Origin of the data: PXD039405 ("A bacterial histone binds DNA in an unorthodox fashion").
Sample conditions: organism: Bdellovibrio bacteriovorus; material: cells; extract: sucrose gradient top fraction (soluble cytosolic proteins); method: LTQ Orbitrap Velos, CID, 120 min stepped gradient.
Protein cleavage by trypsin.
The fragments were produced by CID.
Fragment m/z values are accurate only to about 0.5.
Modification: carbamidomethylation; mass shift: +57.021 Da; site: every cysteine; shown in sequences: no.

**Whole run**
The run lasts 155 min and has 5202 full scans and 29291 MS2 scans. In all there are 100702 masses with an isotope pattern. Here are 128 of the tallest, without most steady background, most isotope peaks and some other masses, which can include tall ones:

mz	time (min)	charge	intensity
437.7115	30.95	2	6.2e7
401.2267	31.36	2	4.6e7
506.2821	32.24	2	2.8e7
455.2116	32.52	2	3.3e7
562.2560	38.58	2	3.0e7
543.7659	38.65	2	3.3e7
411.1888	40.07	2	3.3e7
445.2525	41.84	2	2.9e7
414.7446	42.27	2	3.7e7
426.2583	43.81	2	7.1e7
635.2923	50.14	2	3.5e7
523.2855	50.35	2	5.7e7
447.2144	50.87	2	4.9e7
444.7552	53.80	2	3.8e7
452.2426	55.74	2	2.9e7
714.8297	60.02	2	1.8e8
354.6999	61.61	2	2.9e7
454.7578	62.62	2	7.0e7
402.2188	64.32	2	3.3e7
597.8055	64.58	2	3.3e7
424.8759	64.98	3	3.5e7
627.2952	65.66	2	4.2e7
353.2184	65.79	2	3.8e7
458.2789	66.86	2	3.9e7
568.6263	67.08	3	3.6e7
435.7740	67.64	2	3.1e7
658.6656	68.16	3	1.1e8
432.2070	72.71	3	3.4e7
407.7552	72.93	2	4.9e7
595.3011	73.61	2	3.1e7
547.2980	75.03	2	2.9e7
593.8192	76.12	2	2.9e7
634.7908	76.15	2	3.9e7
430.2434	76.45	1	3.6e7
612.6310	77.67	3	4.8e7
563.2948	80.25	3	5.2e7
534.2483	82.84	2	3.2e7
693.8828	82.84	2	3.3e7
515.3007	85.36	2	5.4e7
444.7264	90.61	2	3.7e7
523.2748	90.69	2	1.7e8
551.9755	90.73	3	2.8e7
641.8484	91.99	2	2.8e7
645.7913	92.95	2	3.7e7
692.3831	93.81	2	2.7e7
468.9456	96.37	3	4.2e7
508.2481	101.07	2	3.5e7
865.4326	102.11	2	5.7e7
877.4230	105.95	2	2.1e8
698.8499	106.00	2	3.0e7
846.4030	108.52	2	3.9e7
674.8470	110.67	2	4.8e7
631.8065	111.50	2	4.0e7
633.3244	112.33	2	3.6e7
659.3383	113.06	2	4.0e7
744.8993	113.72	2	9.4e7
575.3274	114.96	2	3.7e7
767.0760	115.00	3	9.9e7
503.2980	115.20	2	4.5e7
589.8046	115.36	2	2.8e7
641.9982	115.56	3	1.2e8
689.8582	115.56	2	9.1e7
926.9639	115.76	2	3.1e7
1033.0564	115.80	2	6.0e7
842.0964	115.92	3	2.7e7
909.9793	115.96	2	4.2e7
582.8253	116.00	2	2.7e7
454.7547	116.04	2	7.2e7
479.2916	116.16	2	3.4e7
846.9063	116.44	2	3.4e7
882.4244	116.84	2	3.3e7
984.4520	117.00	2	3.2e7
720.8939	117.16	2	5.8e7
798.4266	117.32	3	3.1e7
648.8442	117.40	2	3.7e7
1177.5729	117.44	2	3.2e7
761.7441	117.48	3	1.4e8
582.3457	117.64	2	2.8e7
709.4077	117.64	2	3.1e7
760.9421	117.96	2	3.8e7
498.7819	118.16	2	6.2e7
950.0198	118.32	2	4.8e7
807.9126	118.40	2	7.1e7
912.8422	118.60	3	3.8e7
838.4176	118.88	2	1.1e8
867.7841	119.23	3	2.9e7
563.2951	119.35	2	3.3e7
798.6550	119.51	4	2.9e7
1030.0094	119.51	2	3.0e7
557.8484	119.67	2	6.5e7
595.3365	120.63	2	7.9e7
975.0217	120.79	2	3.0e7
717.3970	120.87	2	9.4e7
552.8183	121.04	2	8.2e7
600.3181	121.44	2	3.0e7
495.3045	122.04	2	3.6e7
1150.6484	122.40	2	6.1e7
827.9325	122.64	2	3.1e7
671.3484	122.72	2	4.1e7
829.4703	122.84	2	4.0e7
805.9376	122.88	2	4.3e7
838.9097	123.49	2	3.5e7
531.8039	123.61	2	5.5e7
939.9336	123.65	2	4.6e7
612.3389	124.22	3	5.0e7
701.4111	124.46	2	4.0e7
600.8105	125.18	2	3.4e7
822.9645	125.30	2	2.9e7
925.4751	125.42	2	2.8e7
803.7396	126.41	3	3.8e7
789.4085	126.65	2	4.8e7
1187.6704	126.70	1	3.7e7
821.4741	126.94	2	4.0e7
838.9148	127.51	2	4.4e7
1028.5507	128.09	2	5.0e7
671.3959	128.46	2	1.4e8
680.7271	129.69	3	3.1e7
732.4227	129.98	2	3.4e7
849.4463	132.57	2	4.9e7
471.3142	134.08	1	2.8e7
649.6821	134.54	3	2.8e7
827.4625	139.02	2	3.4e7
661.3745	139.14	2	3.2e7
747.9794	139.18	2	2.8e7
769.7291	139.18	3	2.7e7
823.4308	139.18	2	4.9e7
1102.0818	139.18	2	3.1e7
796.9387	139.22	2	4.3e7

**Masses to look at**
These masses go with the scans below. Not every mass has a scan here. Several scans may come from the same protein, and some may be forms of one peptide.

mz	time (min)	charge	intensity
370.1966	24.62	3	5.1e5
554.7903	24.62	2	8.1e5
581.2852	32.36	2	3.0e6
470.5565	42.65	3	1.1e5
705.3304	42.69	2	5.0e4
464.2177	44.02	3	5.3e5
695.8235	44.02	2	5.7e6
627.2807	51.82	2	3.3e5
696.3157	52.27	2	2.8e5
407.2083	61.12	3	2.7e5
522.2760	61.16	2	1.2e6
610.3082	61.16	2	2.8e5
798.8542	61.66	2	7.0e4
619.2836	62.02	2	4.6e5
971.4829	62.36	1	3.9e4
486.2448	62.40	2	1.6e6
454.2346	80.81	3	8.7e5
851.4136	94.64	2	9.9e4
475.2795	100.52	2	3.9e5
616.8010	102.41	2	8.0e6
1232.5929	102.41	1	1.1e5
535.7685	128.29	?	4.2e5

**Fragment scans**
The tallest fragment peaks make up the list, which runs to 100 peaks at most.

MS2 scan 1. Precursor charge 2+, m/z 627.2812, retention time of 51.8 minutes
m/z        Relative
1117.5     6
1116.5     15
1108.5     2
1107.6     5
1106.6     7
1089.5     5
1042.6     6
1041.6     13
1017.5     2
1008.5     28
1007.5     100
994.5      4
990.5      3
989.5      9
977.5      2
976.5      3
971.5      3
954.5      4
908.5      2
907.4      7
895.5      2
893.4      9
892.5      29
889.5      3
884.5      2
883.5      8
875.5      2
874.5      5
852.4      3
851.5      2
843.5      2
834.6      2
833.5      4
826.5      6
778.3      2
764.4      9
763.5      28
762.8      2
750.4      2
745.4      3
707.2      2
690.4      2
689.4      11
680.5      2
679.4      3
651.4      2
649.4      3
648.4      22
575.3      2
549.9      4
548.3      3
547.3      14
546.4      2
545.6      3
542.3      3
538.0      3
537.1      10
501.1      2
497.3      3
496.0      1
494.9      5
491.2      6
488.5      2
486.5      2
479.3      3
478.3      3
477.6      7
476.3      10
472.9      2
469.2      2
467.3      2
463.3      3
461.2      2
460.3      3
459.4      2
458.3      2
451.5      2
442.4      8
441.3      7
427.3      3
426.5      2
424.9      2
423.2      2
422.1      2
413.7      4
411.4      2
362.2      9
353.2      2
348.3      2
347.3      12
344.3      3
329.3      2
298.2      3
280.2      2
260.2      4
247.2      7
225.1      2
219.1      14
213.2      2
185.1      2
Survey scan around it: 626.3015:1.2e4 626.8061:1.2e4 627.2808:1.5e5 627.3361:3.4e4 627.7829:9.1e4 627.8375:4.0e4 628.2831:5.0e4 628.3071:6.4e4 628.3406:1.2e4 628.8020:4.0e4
Rank 1: M[+15.9949]VDEDTAESIK (confidence 99%)
From: 3-isopropylmalate dehydrogenase (leuB, Q6MNJ0)
Labelled peaks:
y(9) 1007.5
y(8) 892.5
y(9) isotope 1008.5
y(7) 763.5
y(6) 648.4
a(2) 219.1
y(5) 547.3
y(3) 347.3
b(6)-H2O 689.4
y(4) 476.3
y(9)-H2O 989.5
y(7) isotope 764.4
b(3) 362.2
y(8) isotope 893.4
b(2) 247.2
y(10) 1106.6
b(8) 907.4
b(4) 491.2
y(8)-H2O 874.5
b(9) 994.5
y(2) 260.2
a(4) 463.3
y(6) isotope 649.4
y(5) isotope 548.3
y(7)-H2O 745.4
y(8)-H2O isotope 875.5
b(6)-H2O isotope 690.4
y(4)-H2O 458.3
b(7) 778.3
b(8) isotope 908.5

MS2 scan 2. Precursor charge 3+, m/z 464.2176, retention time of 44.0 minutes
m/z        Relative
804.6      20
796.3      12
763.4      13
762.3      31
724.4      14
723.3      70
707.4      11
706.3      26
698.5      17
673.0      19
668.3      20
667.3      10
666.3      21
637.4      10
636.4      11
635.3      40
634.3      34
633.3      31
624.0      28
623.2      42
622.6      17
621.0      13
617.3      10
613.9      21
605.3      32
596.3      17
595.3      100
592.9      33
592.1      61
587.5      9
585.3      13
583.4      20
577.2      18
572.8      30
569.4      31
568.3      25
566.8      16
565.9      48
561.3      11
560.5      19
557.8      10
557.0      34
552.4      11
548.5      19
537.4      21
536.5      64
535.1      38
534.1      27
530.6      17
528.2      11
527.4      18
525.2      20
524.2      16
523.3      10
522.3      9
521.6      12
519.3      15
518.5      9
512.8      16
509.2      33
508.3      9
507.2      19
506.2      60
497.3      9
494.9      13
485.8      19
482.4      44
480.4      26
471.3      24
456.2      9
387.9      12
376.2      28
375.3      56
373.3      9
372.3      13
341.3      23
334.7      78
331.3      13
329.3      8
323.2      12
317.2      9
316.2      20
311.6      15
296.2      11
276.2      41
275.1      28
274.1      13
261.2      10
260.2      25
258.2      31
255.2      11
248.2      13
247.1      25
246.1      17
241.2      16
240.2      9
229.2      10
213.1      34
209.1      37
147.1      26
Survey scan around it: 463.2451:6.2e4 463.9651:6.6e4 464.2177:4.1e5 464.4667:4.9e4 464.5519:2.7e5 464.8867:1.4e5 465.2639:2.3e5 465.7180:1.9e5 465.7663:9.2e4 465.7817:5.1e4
Rank 1: HASCPDQYTALK (confidence 99%)
From: Uncharacterized protein (Bd2587, Q6MK27)
Labelled peaks:
y(5) 595.3
b(6)(2+) 334.7
y(6) 723.3
y(10)(2+) 592.1
b(11)(2+) 623.2
b(2) 209.1
b(8)(2+) 480.4
y(1) 147.1
y(2) 260.2
b(6) 668.3
y(9)(2+) 548.5
y(5) isotope 596.3
y(6) isotope 724.4
y(3) 331.3
b(7) 796.3
b(3) 296.2
b(4) 456.2

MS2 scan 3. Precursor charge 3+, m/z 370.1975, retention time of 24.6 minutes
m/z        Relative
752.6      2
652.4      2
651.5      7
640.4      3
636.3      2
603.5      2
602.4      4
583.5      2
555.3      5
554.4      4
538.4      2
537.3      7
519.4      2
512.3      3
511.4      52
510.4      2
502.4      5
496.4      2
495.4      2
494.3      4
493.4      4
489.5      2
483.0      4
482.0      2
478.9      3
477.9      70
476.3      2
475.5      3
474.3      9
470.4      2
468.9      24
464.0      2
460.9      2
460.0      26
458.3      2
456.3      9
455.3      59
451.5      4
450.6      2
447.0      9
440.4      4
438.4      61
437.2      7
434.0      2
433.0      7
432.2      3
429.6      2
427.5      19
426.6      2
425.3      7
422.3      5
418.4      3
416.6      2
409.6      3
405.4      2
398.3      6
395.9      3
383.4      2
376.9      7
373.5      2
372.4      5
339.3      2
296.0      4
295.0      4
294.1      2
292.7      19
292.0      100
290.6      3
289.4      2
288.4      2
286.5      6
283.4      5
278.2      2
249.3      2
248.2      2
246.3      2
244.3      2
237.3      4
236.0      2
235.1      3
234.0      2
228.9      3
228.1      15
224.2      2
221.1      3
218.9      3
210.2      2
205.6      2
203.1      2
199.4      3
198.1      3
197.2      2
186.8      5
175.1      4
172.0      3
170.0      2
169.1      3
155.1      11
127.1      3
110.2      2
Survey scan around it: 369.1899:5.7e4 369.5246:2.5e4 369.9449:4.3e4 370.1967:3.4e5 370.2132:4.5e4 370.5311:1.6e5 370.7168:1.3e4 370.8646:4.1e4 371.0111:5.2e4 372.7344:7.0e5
Rank 1: GPTTTPVGGGHK (confidence 99%)
From: 3-isopropylmalate dehydrogenase (leuB, Q6MNJ0)
Labelled peaks:
y(10)(2+) 477.9
y(5) 455.3
y(10)-H2O(2+) 468.9
y(9)(2+) 427.5
a(3) or y(5)(2+) 228.1
b(2) 155.1
y(5) isotope 456.3
y(7) 651.5
y(4) 398.3
b(6) 555.3
y(6) 554.4
b(5) 458.3
H immonium 110.2
y(7) isotope 652.4

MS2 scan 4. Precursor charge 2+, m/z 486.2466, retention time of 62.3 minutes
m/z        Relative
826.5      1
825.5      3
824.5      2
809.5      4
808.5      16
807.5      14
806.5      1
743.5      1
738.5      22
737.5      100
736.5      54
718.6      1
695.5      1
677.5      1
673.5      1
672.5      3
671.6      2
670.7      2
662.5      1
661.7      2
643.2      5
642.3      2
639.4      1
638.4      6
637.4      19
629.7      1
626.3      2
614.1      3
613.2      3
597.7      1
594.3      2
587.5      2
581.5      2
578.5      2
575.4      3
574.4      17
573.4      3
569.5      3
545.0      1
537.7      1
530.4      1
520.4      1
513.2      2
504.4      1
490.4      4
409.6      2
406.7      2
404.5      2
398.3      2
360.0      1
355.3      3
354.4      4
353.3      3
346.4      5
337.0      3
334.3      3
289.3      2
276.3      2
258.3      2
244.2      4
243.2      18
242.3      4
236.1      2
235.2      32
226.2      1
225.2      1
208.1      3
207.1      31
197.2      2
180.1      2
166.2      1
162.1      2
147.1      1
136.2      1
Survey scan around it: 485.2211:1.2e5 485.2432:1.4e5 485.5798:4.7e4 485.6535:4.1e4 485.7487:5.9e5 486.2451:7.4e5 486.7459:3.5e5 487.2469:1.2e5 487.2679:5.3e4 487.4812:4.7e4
Rank 1: YAYDLAQK (confidence 98%)
From: 3-isopropylmalate dehydrogenase (leuB, Q6MNJ0)
Labelled peaks:
y(6) 737.5
b(2) 235.2
a(2) 207.1
y(6) isotope 738.5
y(5) 574.4
y(7) 808.5
b(7)-H2O 807.5
y(3) 346.4
y(7) isotope 809.5
b(7) 825.5
y(5) isotope 575.4
b(5) 626.3
b(3) 398.3
y(2)-NH3 258.3
b(7) isotope 826.5

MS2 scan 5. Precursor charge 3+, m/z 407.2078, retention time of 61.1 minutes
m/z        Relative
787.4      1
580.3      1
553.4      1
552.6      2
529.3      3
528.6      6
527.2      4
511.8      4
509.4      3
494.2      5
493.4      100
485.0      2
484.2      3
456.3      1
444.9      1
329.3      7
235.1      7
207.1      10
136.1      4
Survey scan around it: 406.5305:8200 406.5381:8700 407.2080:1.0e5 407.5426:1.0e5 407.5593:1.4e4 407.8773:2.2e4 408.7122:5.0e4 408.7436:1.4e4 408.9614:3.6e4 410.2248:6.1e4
Rank 1: YAPTFIADGHK (confidence 99%)
From: adenosine deaminase (add, Q6MHR4)
Labelled peaks:
y(9)(2+) 493.4
a(2) 207.1
y(9)(3+) 329.3
b(2) 235.1
y(5) 527.2
y(9)-H2O(2+) 484.2
b(5) 580.3
y(7) 787.4

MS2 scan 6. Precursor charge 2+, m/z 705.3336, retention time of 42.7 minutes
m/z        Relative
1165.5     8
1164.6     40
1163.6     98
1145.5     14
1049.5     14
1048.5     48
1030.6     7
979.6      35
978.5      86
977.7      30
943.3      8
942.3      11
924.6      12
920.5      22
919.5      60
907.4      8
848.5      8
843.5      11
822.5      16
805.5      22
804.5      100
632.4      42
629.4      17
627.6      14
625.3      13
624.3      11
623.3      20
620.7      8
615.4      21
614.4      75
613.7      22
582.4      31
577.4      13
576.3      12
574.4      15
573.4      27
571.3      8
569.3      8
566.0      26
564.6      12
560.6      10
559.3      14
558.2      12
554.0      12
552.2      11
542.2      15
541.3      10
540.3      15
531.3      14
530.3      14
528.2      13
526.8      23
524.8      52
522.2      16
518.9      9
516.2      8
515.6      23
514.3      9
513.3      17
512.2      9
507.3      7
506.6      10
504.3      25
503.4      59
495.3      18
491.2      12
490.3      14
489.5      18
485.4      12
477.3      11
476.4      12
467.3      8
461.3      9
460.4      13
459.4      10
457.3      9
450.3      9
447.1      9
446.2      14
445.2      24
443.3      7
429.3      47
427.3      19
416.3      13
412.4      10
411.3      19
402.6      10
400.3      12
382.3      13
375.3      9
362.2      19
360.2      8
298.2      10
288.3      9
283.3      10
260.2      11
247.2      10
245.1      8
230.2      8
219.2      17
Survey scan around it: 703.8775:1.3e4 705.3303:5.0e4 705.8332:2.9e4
Compared with scan 1, the neutral mass is about 156.10 Da heavier. The peaks in common include scan 1's b(2), b(3), b(4) and b(8). Moved by the same mass: that scan's y(2) to 416.3 (y(3) here), y(3) to 503.4 (y(4) here), y(4) to 632.4 (y(5) here), y(6) to 804.5 (y(7) here), y(7) to 919.5 (y(8) here).
Rank 1: M[+15.9949]VDEDTAESIKR (confidence 99%)
From: 3-isopropylmalate dehydrogenase (leuB, Q6MNJ0)
Labelled peaks:
y(7) 804.5
y(10) 1163.6
y(5)-H2O 614.4
y(8) 919.5
y(4) 503.4
y(9)(2+) 524.8
y(9) 1048.5
y(5) 632.4
y(10) isotope 1164.6
y(10)(2+) 582.4
y(4) isotope 504.3
y(7) isotope 805.5
y(8) isotope 920.5
b(3) 362.2
a(2) 219.2
y(9) isotope 1049.5
y(10)-H2O 1145.5
y(8)(2+) 460.4
y(3) 416.3
b(4) 491.2
y(4)-H2O 485.4
b(2) 247.2
b(2)-NH3 230.2
b(8) 907.4
y(9)-H2O 1030.6

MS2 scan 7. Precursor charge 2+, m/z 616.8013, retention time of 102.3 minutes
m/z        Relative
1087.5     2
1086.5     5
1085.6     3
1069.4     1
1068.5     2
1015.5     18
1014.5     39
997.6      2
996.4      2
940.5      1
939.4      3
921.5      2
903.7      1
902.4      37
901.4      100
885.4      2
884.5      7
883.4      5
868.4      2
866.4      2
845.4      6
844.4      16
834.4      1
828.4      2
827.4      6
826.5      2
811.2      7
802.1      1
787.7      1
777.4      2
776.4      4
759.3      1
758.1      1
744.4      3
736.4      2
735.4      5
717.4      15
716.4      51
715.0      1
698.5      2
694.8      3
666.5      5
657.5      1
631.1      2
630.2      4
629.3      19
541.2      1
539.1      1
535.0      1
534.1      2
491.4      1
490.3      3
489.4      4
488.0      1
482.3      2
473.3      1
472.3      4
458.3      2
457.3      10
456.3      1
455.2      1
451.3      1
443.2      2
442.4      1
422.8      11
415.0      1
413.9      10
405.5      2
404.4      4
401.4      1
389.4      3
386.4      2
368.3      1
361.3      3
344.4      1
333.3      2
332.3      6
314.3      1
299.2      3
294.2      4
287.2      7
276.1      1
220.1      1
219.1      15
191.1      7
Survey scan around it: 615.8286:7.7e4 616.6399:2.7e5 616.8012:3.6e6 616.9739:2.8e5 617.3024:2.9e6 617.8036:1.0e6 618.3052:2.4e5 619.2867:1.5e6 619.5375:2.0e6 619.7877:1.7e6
Rank 1: FAIGQSGDYFK (confidence 99%)
From: Uncharacterized protein (Bd2587, Q6MK27)
Labelled peaks:
y(8) 901.4
y(6) 716.4
y(9) 1014.5
y(8) isotope 902.4
y(5) 629.3
y(9) isotope 1015.5
y(7) 844.4
y(6) isotope 717.4
b(2) 219.1
y(7)(2+) 422.8
y(7)-H2O(2+) 413.9
y(3) 457.3
a(2) 191.1
y(8)-NH3 884.5
y(7) isotope 845.4
y(7)-NH3 827.4
b(3) 332.3
b(10) 1086.5
y(8)-H2O 883.4
a(5) 489.4
y(5) isotope 630.2
b(8) 776.4
y(2) 294.2
y(10) 1085.6
b(4) 389.4
a(4) 361.3
b(9) 939.4
y(3) isotope 458.3
b(10) isotope 1087.5
y(8)-NH3 isotope 885.4
b(8) isotope 777.4
y(7)-NH3 isotope 828.4
b(9) isotope 940.5

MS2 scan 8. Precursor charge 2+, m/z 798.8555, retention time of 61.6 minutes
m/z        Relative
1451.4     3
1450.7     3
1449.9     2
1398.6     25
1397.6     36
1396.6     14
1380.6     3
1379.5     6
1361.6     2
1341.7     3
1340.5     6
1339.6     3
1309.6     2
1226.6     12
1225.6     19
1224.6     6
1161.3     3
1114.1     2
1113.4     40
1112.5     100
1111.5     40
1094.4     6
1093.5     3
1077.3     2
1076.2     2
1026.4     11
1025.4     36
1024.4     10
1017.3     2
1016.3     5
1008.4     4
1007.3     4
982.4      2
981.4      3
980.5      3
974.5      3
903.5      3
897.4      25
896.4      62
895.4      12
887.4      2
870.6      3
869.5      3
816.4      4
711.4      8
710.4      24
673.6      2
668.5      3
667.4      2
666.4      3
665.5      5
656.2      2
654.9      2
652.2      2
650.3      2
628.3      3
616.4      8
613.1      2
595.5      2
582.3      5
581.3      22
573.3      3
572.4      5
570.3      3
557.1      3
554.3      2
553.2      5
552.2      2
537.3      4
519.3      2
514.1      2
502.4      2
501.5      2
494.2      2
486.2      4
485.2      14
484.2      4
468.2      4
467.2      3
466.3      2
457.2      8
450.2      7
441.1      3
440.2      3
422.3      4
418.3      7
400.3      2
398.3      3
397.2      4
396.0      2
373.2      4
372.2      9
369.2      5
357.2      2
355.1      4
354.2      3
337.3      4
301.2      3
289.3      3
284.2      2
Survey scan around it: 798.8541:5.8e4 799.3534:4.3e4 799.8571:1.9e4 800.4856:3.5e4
Rank 1: AQGDISEN[+0.9840]AEYEAAK (confidence 98%)
From: Transcription elongation factor GreA (greA, Q6ML22)
Labelled peaks:
y(10) 1112.5
y(8) 896.4
y(10) isotope 1113.4
y(13) 1397.6
y(9) 1025.4
y(13) isotope 1398.6
y(8) isotope 897.4
y(6) 710.4
y(5) 581.3
y(11) 1225.6
b(5) 485.2
y(11) isotope 1226.6
y(9) isotope 1026.4
b(4) 372.2
y(6) isotope 711.4
a(5) 457.2
y(4) 418.3
y(12) 1340.5
b(13) 1379.5
y(10)-H2O 1094.4
b(10) 1016.3
y(5) isotope 582.3
b(6) 572.4
y(9)-H2O 1007.3
b(5) isotope 486.2
b(5)-NH3 468.2
b(4)-NH3 355.1
b(8) 816.4
y(3) 289.3
b(5)-H2O 467.2
b(14) 1450.7
b(4)-H2O 354.2
b(13)-H2O 1361.6
b(9) 887.4
b(10) isotope 1017.3

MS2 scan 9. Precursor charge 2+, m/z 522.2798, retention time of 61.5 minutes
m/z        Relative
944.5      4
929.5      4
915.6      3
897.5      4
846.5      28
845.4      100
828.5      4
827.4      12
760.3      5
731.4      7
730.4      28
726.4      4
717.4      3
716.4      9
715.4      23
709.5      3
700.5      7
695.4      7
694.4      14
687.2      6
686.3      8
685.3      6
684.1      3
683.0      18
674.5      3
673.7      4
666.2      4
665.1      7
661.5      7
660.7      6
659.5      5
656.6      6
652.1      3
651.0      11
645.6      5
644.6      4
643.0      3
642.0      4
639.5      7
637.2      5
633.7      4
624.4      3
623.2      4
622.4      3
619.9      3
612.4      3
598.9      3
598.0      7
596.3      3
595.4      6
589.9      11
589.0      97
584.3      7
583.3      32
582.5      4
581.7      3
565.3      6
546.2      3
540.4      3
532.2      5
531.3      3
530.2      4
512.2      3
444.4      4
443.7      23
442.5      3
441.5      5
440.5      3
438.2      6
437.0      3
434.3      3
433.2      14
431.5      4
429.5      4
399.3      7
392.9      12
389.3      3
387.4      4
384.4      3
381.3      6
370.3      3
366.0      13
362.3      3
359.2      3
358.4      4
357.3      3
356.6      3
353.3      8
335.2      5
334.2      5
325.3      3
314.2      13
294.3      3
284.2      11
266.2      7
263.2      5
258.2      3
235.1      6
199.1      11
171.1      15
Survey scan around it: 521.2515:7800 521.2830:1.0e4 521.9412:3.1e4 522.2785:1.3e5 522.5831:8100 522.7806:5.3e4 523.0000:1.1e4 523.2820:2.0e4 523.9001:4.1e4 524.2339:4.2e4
Rank 1: VVDFAIDHK (confidence 99%)
From: adenosine deaminase (add, Q6MHR4)
Labelled peaks:
y(7) 845.4
y(5) 583.3
y(6) 730.4
y(7) isotope 846.5
a(2) 171.1
b(3) 314.2
y(6)(2+) 366.0
y(7)-H2O 827.4
y(2) 284.2
b(2) 199.1
y(5) isotope 584.3
y(6) isotope 731.4
y(2)-H2O 266.2
y(3) 399.3
y(5)-H2O 565.3
b(5) 532.2
b(7) 760.3
y(8) 944.5
b(8) 897.5
y(4) 512.2

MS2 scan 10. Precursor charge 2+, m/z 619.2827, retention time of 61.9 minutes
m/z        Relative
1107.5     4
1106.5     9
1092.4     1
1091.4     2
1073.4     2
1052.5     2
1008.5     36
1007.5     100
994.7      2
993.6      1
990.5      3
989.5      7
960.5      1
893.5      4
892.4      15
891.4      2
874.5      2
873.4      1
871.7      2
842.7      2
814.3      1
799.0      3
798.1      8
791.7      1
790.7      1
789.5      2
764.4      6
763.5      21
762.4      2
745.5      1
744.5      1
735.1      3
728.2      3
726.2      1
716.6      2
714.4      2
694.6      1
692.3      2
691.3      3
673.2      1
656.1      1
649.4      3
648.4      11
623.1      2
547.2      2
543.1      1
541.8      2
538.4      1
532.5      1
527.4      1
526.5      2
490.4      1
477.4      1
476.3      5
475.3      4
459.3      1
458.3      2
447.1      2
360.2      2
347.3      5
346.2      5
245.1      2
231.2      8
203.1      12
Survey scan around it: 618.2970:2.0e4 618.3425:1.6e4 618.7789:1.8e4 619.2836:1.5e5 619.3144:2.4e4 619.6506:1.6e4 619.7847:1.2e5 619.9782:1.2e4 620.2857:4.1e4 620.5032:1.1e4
Relative to scan 1, the neutral mass is about 16.00 Da lighter. Recurring here: scan 1's y(3), y(4), y(6), y(7), y(8), y(9) and y(10). Shifted by that mass: scan 1's b(2) to 231.2, b(3) to 346.2, b(4) to 475.3, b(7) to 762.4.
Rank 1: MVDEDTAESIK (confidence 99%)
From: 3-isopropylmalate dehydrogenase (leuB, Q6MNJ0)
Labelled peaks:
y(9) 1007.5
y(9) isotope 1008.5
y(7) 763.5
y(8) 892.4
a(2) 203.1
y(6) 648.4
y(10) 1106.5
b(2) 231.2
y(9)-H2O 989.5
y(7) isotope 764.4
b(3) 346.2
y(3) 347.3
y(4) 476.3
y(10) isotope 1107.5
b(4) 475.3
y(8) isotope 893.5
b(6) 691.3
y(6) isotope 649.4
b(7) 762.4
y(4)-H2O 458.3
b(6) isotope 692.3
y(4) isotope 477.4

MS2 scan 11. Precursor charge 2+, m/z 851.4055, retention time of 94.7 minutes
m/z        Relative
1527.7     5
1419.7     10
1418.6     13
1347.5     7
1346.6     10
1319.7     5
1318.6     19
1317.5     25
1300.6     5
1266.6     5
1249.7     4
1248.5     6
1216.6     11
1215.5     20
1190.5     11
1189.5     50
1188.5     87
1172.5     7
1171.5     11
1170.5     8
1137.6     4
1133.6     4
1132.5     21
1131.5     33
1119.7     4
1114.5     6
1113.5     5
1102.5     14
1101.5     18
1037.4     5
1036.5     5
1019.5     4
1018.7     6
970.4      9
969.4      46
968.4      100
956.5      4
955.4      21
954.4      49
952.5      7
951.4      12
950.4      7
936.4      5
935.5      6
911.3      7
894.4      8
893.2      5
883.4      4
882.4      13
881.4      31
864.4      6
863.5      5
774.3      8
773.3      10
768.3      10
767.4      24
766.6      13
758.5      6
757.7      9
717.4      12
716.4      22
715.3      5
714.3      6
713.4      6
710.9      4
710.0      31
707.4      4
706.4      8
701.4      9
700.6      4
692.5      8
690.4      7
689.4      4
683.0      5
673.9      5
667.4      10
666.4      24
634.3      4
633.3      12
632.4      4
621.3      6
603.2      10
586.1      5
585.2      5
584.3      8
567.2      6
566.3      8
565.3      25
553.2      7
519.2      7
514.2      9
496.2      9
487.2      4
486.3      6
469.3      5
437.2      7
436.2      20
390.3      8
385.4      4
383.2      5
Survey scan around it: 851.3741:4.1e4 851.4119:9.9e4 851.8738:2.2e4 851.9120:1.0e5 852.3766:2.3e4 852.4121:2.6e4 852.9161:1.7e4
Rank 1: LGITEGYSNTTEFNR (confidence 99%)
From: ABC-type transporter, periplasmic component (Bd0597, Q6MQ83)
Labelled peaks:
y(8) 968.4
y(10) 1188.5
y(10) isotope 1189.5
y(8) isotope 969.4
y(9) 1131.5
y(12)(2+) 710.0
y(7) 881.4
y(4) 565.3
y(11) 1317.5
y(5) 666.4
y(6) 767.4
b(7)-H2O 716.4
y(9) isotope 1132.5
y(3) 436.2
y(11) isotope 1318.6
y(7) isotope 882.4
y(13)(2+) 766.6
y(12) 1418.6
y(8)-NH3 951.4
b(7)-H2O isotope 717.4
y(10)-NH3 1171.5
y(6) isotope 768.3
y(12) isotope 1419.7
y(5) isotope 667.4
b(5)-H2O 496.2
b(5) 514.2
y(10)-H2O 1170.5
y(8)-H2O 950.4
y(8)-NH3 isotope 952.5
y(3) isotope 437.2
y(10)-NH3 isotope 1172.5
a(5) 486.3
b(12)-H2O 1248.5
b(9) 935.5
y(7)-NH3 864.4
y(9)-NH3 1114.5
b(10) 1036.5
b(14) 1527.7
y(9)-H2O 1113.5
y(11)-NH3 1300.6
y(7)-H2O 863.5
b(12) 1266.6
b(4) 385.4
b(11) 1137.6

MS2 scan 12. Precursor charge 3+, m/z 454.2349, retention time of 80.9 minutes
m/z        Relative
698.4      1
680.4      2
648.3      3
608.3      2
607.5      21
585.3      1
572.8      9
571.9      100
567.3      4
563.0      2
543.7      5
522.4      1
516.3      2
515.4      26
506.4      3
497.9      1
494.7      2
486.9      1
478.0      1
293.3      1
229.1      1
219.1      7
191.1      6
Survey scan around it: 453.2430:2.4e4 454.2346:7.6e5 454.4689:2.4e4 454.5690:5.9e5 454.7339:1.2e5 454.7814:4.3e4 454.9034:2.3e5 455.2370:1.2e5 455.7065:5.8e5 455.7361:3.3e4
Rank 1: FAIGQSGDYFKK (confidence 90%)
From: Uncharacterized protein (Bd2587, Q6MK27)
Labelled peaks:
y(10)(2+) 571.9
y(9)(2+) 515.4
y(11)(2+) 607.5
b(2) 219.1
a(2) 191.1
b(10)(2+) 543.7
y(4)-H2O 567.3
y(9)-H2O(2+) 506.4
y(10)-H2O(2+) 563.0

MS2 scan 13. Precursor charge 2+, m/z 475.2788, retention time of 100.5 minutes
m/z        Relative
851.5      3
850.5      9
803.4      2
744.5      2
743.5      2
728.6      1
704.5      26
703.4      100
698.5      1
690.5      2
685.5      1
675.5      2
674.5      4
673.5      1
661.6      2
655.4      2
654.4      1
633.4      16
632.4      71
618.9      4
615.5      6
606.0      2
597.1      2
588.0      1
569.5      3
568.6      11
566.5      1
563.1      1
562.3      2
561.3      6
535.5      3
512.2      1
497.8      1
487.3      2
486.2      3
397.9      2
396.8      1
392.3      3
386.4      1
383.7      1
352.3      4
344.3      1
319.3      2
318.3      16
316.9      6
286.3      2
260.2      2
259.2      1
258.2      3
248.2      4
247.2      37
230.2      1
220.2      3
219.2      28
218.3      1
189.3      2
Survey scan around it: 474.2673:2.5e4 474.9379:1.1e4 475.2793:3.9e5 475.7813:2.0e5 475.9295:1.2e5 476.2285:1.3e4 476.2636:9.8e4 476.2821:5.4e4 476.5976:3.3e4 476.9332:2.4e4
Rank 1: VFAPLFQK (confidence 99%)
From: adenosine deaminase (add, Q6MHR4)
Labelled peaks:
y(6) 703.4
y(5) 632.4
b(2) 247.2
a(2) 219.2
y(6) isotope 704.5
y(5) isotope 633.4
b(3) 318.3
y(7) 850.5
y(5)-NH3 615.5
y(5)(2+) 316.9
y(6)(2+) 352.3
y(7) isotope 851.5
y(4) 535.5
y(2)-NH3 258.2
b(7) 803.4

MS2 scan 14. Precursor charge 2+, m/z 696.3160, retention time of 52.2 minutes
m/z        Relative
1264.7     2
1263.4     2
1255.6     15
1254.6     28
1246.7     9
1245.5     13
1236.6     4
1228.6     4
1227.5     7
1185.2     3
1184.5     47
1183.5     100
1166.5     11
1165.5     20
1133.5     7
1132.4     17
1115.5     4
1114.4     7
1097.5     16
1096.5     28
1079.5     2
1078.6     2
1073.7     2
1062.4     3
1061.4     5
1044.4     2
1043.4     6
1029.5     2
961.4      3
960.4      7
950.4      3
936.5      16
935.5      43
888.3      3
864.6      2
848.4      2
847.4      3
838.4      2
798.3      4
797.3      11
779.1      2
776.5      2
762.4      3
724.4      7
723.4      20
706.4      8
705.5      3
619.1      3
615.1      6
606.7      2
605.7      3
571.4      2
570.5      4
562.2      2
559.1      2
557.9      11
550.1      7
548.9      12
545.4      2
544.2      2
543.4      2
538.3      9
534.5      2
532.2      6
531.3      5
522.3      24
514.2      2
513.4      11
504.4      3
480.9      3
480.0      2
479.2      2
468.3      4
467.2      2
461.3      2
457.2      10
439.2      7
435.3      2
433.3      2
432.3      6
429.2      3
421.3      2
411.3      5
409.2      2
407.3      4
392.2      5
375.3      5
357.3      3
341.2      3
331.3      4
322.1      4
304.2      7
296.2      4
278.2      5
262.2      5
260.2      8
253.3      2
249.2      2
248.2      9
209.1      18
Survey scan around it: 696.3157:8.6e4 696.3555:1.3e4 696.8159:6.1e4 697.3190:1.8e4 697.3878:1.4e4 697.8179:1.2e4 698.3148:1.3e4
Compared with scan 2, this peptide measures about 0.99 Da heavier. The peaks in common include that scan's b(2), b(3), y(2), y(3) and y(9)(2+).
Rank 1: HASCPDQ[+0.9840]YTALK (confidence 65%); else another sequence or form (confidence 35%)
From: Uncharacterized protein (Bd2587, Q6MK27), if the peptide is right
Labelled peaks:
y(10) 1183.5
y(10) isotope 1184.5
y(11) 1254.6
y(9) 1096.5
b(9)-H2O(2+) 522.3
y(10)-H2O 1165.5
b(2) 209.1
b(10) 1132.4
y(9) isotope 1097.5
y(8) 936.5
y(11) isotope 1255.6
b(11) 1245.5
y(9)(2+) 548.9
b(7) 797.3
b(11) isotope 1246.7
y(6)-H2O 706.4
y(2) 260.2
b(10) isotope 1133.5
b(10)-H2O 1114.4
b(8) 960.4
b(11)-H2O 1227.5
y(4) 432.3
b(9)-H2O 1043.4
b(3)-H2O 278.2
b(9) 1061.4
b(7) isotope 798.3
y(11)-H2O 1236.6
b(3) 296.2
y(3) 331.3
b(8) isotope 961.4
b(9) isotope 1062.4
y(4) isotope 433.3

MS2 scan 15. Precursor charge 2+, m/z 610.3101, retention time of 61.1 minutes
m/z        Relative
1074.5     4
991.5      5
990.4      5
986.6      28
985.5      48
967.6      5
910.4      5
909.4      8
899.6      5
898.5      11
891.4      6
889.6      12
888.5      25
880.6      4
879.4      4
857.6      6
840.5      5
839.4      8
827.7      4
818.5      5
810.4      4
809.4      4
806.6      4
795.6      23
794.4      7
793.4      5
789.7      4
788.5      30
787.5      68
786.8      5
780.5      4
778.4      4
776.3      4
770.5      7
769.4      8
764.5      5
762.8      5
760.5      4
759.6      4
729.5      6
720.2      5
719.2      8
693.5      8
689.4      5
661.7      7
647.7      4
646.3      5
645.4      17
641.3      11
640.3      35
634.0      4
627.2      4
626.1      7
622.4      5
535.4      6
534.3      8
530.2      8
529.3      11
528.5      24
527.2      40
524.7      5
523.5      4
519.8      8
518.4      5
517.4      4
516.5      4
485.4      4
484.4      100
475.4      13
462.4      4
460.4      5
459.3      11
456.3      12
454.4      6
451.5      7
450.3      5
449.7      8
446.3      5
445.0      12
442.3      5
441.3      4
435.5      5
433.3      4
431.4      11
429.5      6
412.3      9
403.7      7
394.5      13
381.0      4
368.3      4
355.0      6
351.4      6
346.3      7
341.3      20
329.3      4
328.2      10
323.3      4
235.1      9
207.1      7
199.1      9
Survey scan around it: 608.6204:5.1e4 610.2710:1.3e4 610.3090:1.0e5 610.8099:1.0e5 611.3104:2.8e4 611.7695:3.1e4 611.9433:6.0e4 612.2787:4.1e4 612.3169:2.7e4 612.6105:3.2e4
The same neutral mass as scan 5, at another charge and at about the same time. The peaks in common include that scan's b(2), y(5) and y(7).
Rank 1: YAPTFIADGHK (confidence 99%)
From: adenosine deaminase (add, Q6MHR4)
Labelled peaks:
y(9)-H2O(2+) 484.4
y(7) 787.5
y(9) 985.5
y(5) 527.2
y(6) 640.3
y(7) isotope 788.5
y(9) isotope 986.6
y(8) 888.5
y(3) 341.3
y(7)(2+) 394.5
y(8)(2+) 445.0
y(4) 456.3
y(8) isotope 889.6
y(6) isotope 641.3
b(2) 235.1
y(10)-H2O(2+) 519.8
y(7)-H2O 769.4
b(6) 693.5
a(2) 207.1
y(6)-H2O 622.4
y(9)-H2O 967.6
b(7) 764.5
b(4) 433.3
b(8) 879.4

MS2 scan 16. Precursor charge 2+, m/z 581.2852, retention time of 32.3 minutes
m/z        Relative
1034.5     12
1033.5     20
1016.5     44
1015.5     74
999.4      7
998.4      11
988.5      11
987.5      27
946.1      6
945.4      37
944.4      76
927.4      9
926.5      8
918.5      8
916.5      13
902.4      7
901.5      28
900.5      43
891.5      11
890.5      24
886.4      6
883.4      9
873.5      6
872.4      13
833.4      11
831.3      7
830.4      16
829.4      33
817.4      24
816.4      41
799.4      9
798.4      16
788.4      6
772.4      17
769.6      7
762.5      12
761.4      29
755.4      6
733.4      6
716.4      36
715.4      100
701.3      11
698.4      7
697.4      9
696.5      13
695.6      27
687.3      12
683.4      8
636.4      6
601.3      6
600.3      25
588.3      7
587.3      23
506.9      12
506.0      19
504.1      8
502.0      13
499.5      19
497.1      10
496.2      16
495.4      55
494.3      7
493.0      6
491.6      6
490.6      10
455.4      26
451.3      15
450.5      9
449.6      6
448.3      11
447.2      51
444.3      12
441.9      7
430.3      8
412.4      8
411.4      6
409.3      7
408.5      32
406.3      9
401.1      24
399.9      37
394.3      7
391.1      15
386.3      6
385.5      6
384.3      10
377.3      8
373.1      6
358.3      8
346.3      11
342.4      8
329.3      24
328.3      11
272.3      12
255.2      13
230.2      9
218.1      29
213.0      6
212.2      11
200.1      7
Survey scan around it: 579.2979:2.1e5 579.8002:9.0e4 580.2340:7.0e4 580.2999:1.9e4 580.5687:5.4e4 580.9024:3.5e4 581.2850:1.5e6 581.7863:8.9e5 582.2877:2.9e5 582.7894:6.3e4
Rank 1: DREWQTQAK (confidence 99%)
From: Uncharacterized protein (Bd2587, Q6MK27)
Labelled peaks:
b(5) 715.4
b(7) 944.4
b(8) 1015.5
y(4) 447.2
b(8) isotope 1016.5
b(6) 816.4
b(7) isotope 945.4
b(5) isotope 716.4
y(6) 761.4
y(2) 218.1
b(3) 401.1
b(6) isotope 817.4
y(7) 890.5
b(4) 587.3
b(6)-H2O 798.4
b(2)-NH3 255.2
y(7)-H2O 872.4
b(2) 272.3
y(6) isotope 762.5
y(7) isotope 891.5
y(4) isotope 448.3
y(3) 346.3
b(8)-NH3 998.4
b(6)-H2O isotope 799.4
b(7)-NH3 927.4
y(4)-NH3 430.3
b(7)-H2O 926.5
y(2)-H2O 200.1
b(4) isotope 588.3
b(8)-NH3 isotope 999.4
a(3) 373.1
a(6) 788.4

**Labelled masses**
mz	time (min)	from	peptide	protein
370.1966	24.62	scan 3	GPTTTPVGGGHK	leuB
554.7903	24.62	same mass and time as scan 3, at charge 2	GPTTTPVGGGHK	leuB
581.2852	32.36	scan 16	DREWQTQAK	Uncharacterized protein (Q6MK27)
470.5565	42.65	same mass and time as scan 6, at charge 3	M[+15.9949]VDEDTAESIKR	leuB
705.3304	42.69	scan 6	M[+15.9949]VDEDTAESIKR	leuB
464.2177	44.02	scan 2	HASCPDQYTALK	Uncharacterized protein (Q6MK27)
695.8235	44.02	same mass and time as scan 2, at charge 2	HASCPDQYTALK	Uncharacterized protein (Q6MK27)
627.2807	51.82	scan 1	M[+15.9949]VDEDTAESIK	leuB
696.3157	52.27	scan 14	HASCPDQ[+0.9840]YTALK (uncertain)	Uncharacterized protein (Q6MK27), if the peptide is right
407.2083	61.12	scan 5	YAPTFIADGHK	add
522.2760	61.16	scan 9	VVDFAIDHK	add
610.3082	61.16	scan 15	YAPTFIADGHK	add
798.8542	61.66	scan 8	AQGDISEN[+0.9840]AEYEAAK	greA
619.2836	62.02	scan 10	MVDEDTAESIK	leuB
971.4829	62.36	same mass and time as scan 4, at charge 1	YAYDLAQK	leuB
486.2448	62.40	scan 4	YAYDLAQK	leuB
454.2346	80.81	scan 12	FAIGQSGDYFKK	Uncharacterized protein (Q6MK27)
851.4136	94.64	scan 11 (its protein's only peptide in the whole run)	LGITEGYSNTTEFNR	ABC-type transporter, periplasmic component (Q6MQ83) (rests on one peptide)
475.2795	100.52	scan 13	VFAPLFQK	add
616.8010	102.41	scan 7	FAIGQSGDYFK	Uncharacterized protein (Q6MK27)
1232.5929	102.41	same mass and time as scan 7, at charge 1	FAIGQSGDYFK	Uncharacterized protein (Q6MK27)
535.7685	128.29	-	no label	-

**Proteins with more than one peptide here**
- Scans 1, 3, 4, 6 and 10: 4 peptides of 3-isopropylmalate dehydrogenase (leuB, Q6MNJ0). These scans cover residues 67-78, 129-140 and 152-159 of its 333 residues.
- Scans 2, 7, 12 and 16: 4 peptides of Uncharacterized protein (Bd2587, Q6MK27). These scans cover residues 117-128, 137-148 and 224-232 of its 243 residues. Scan 14 may belong here too.
- Scans 5, 9, 13 and 15: 3 peptides of adenosine deaminase (add, Q6MHR4). These scans cover residues 104-114, 158-166 and 185-192 of its 341 residues.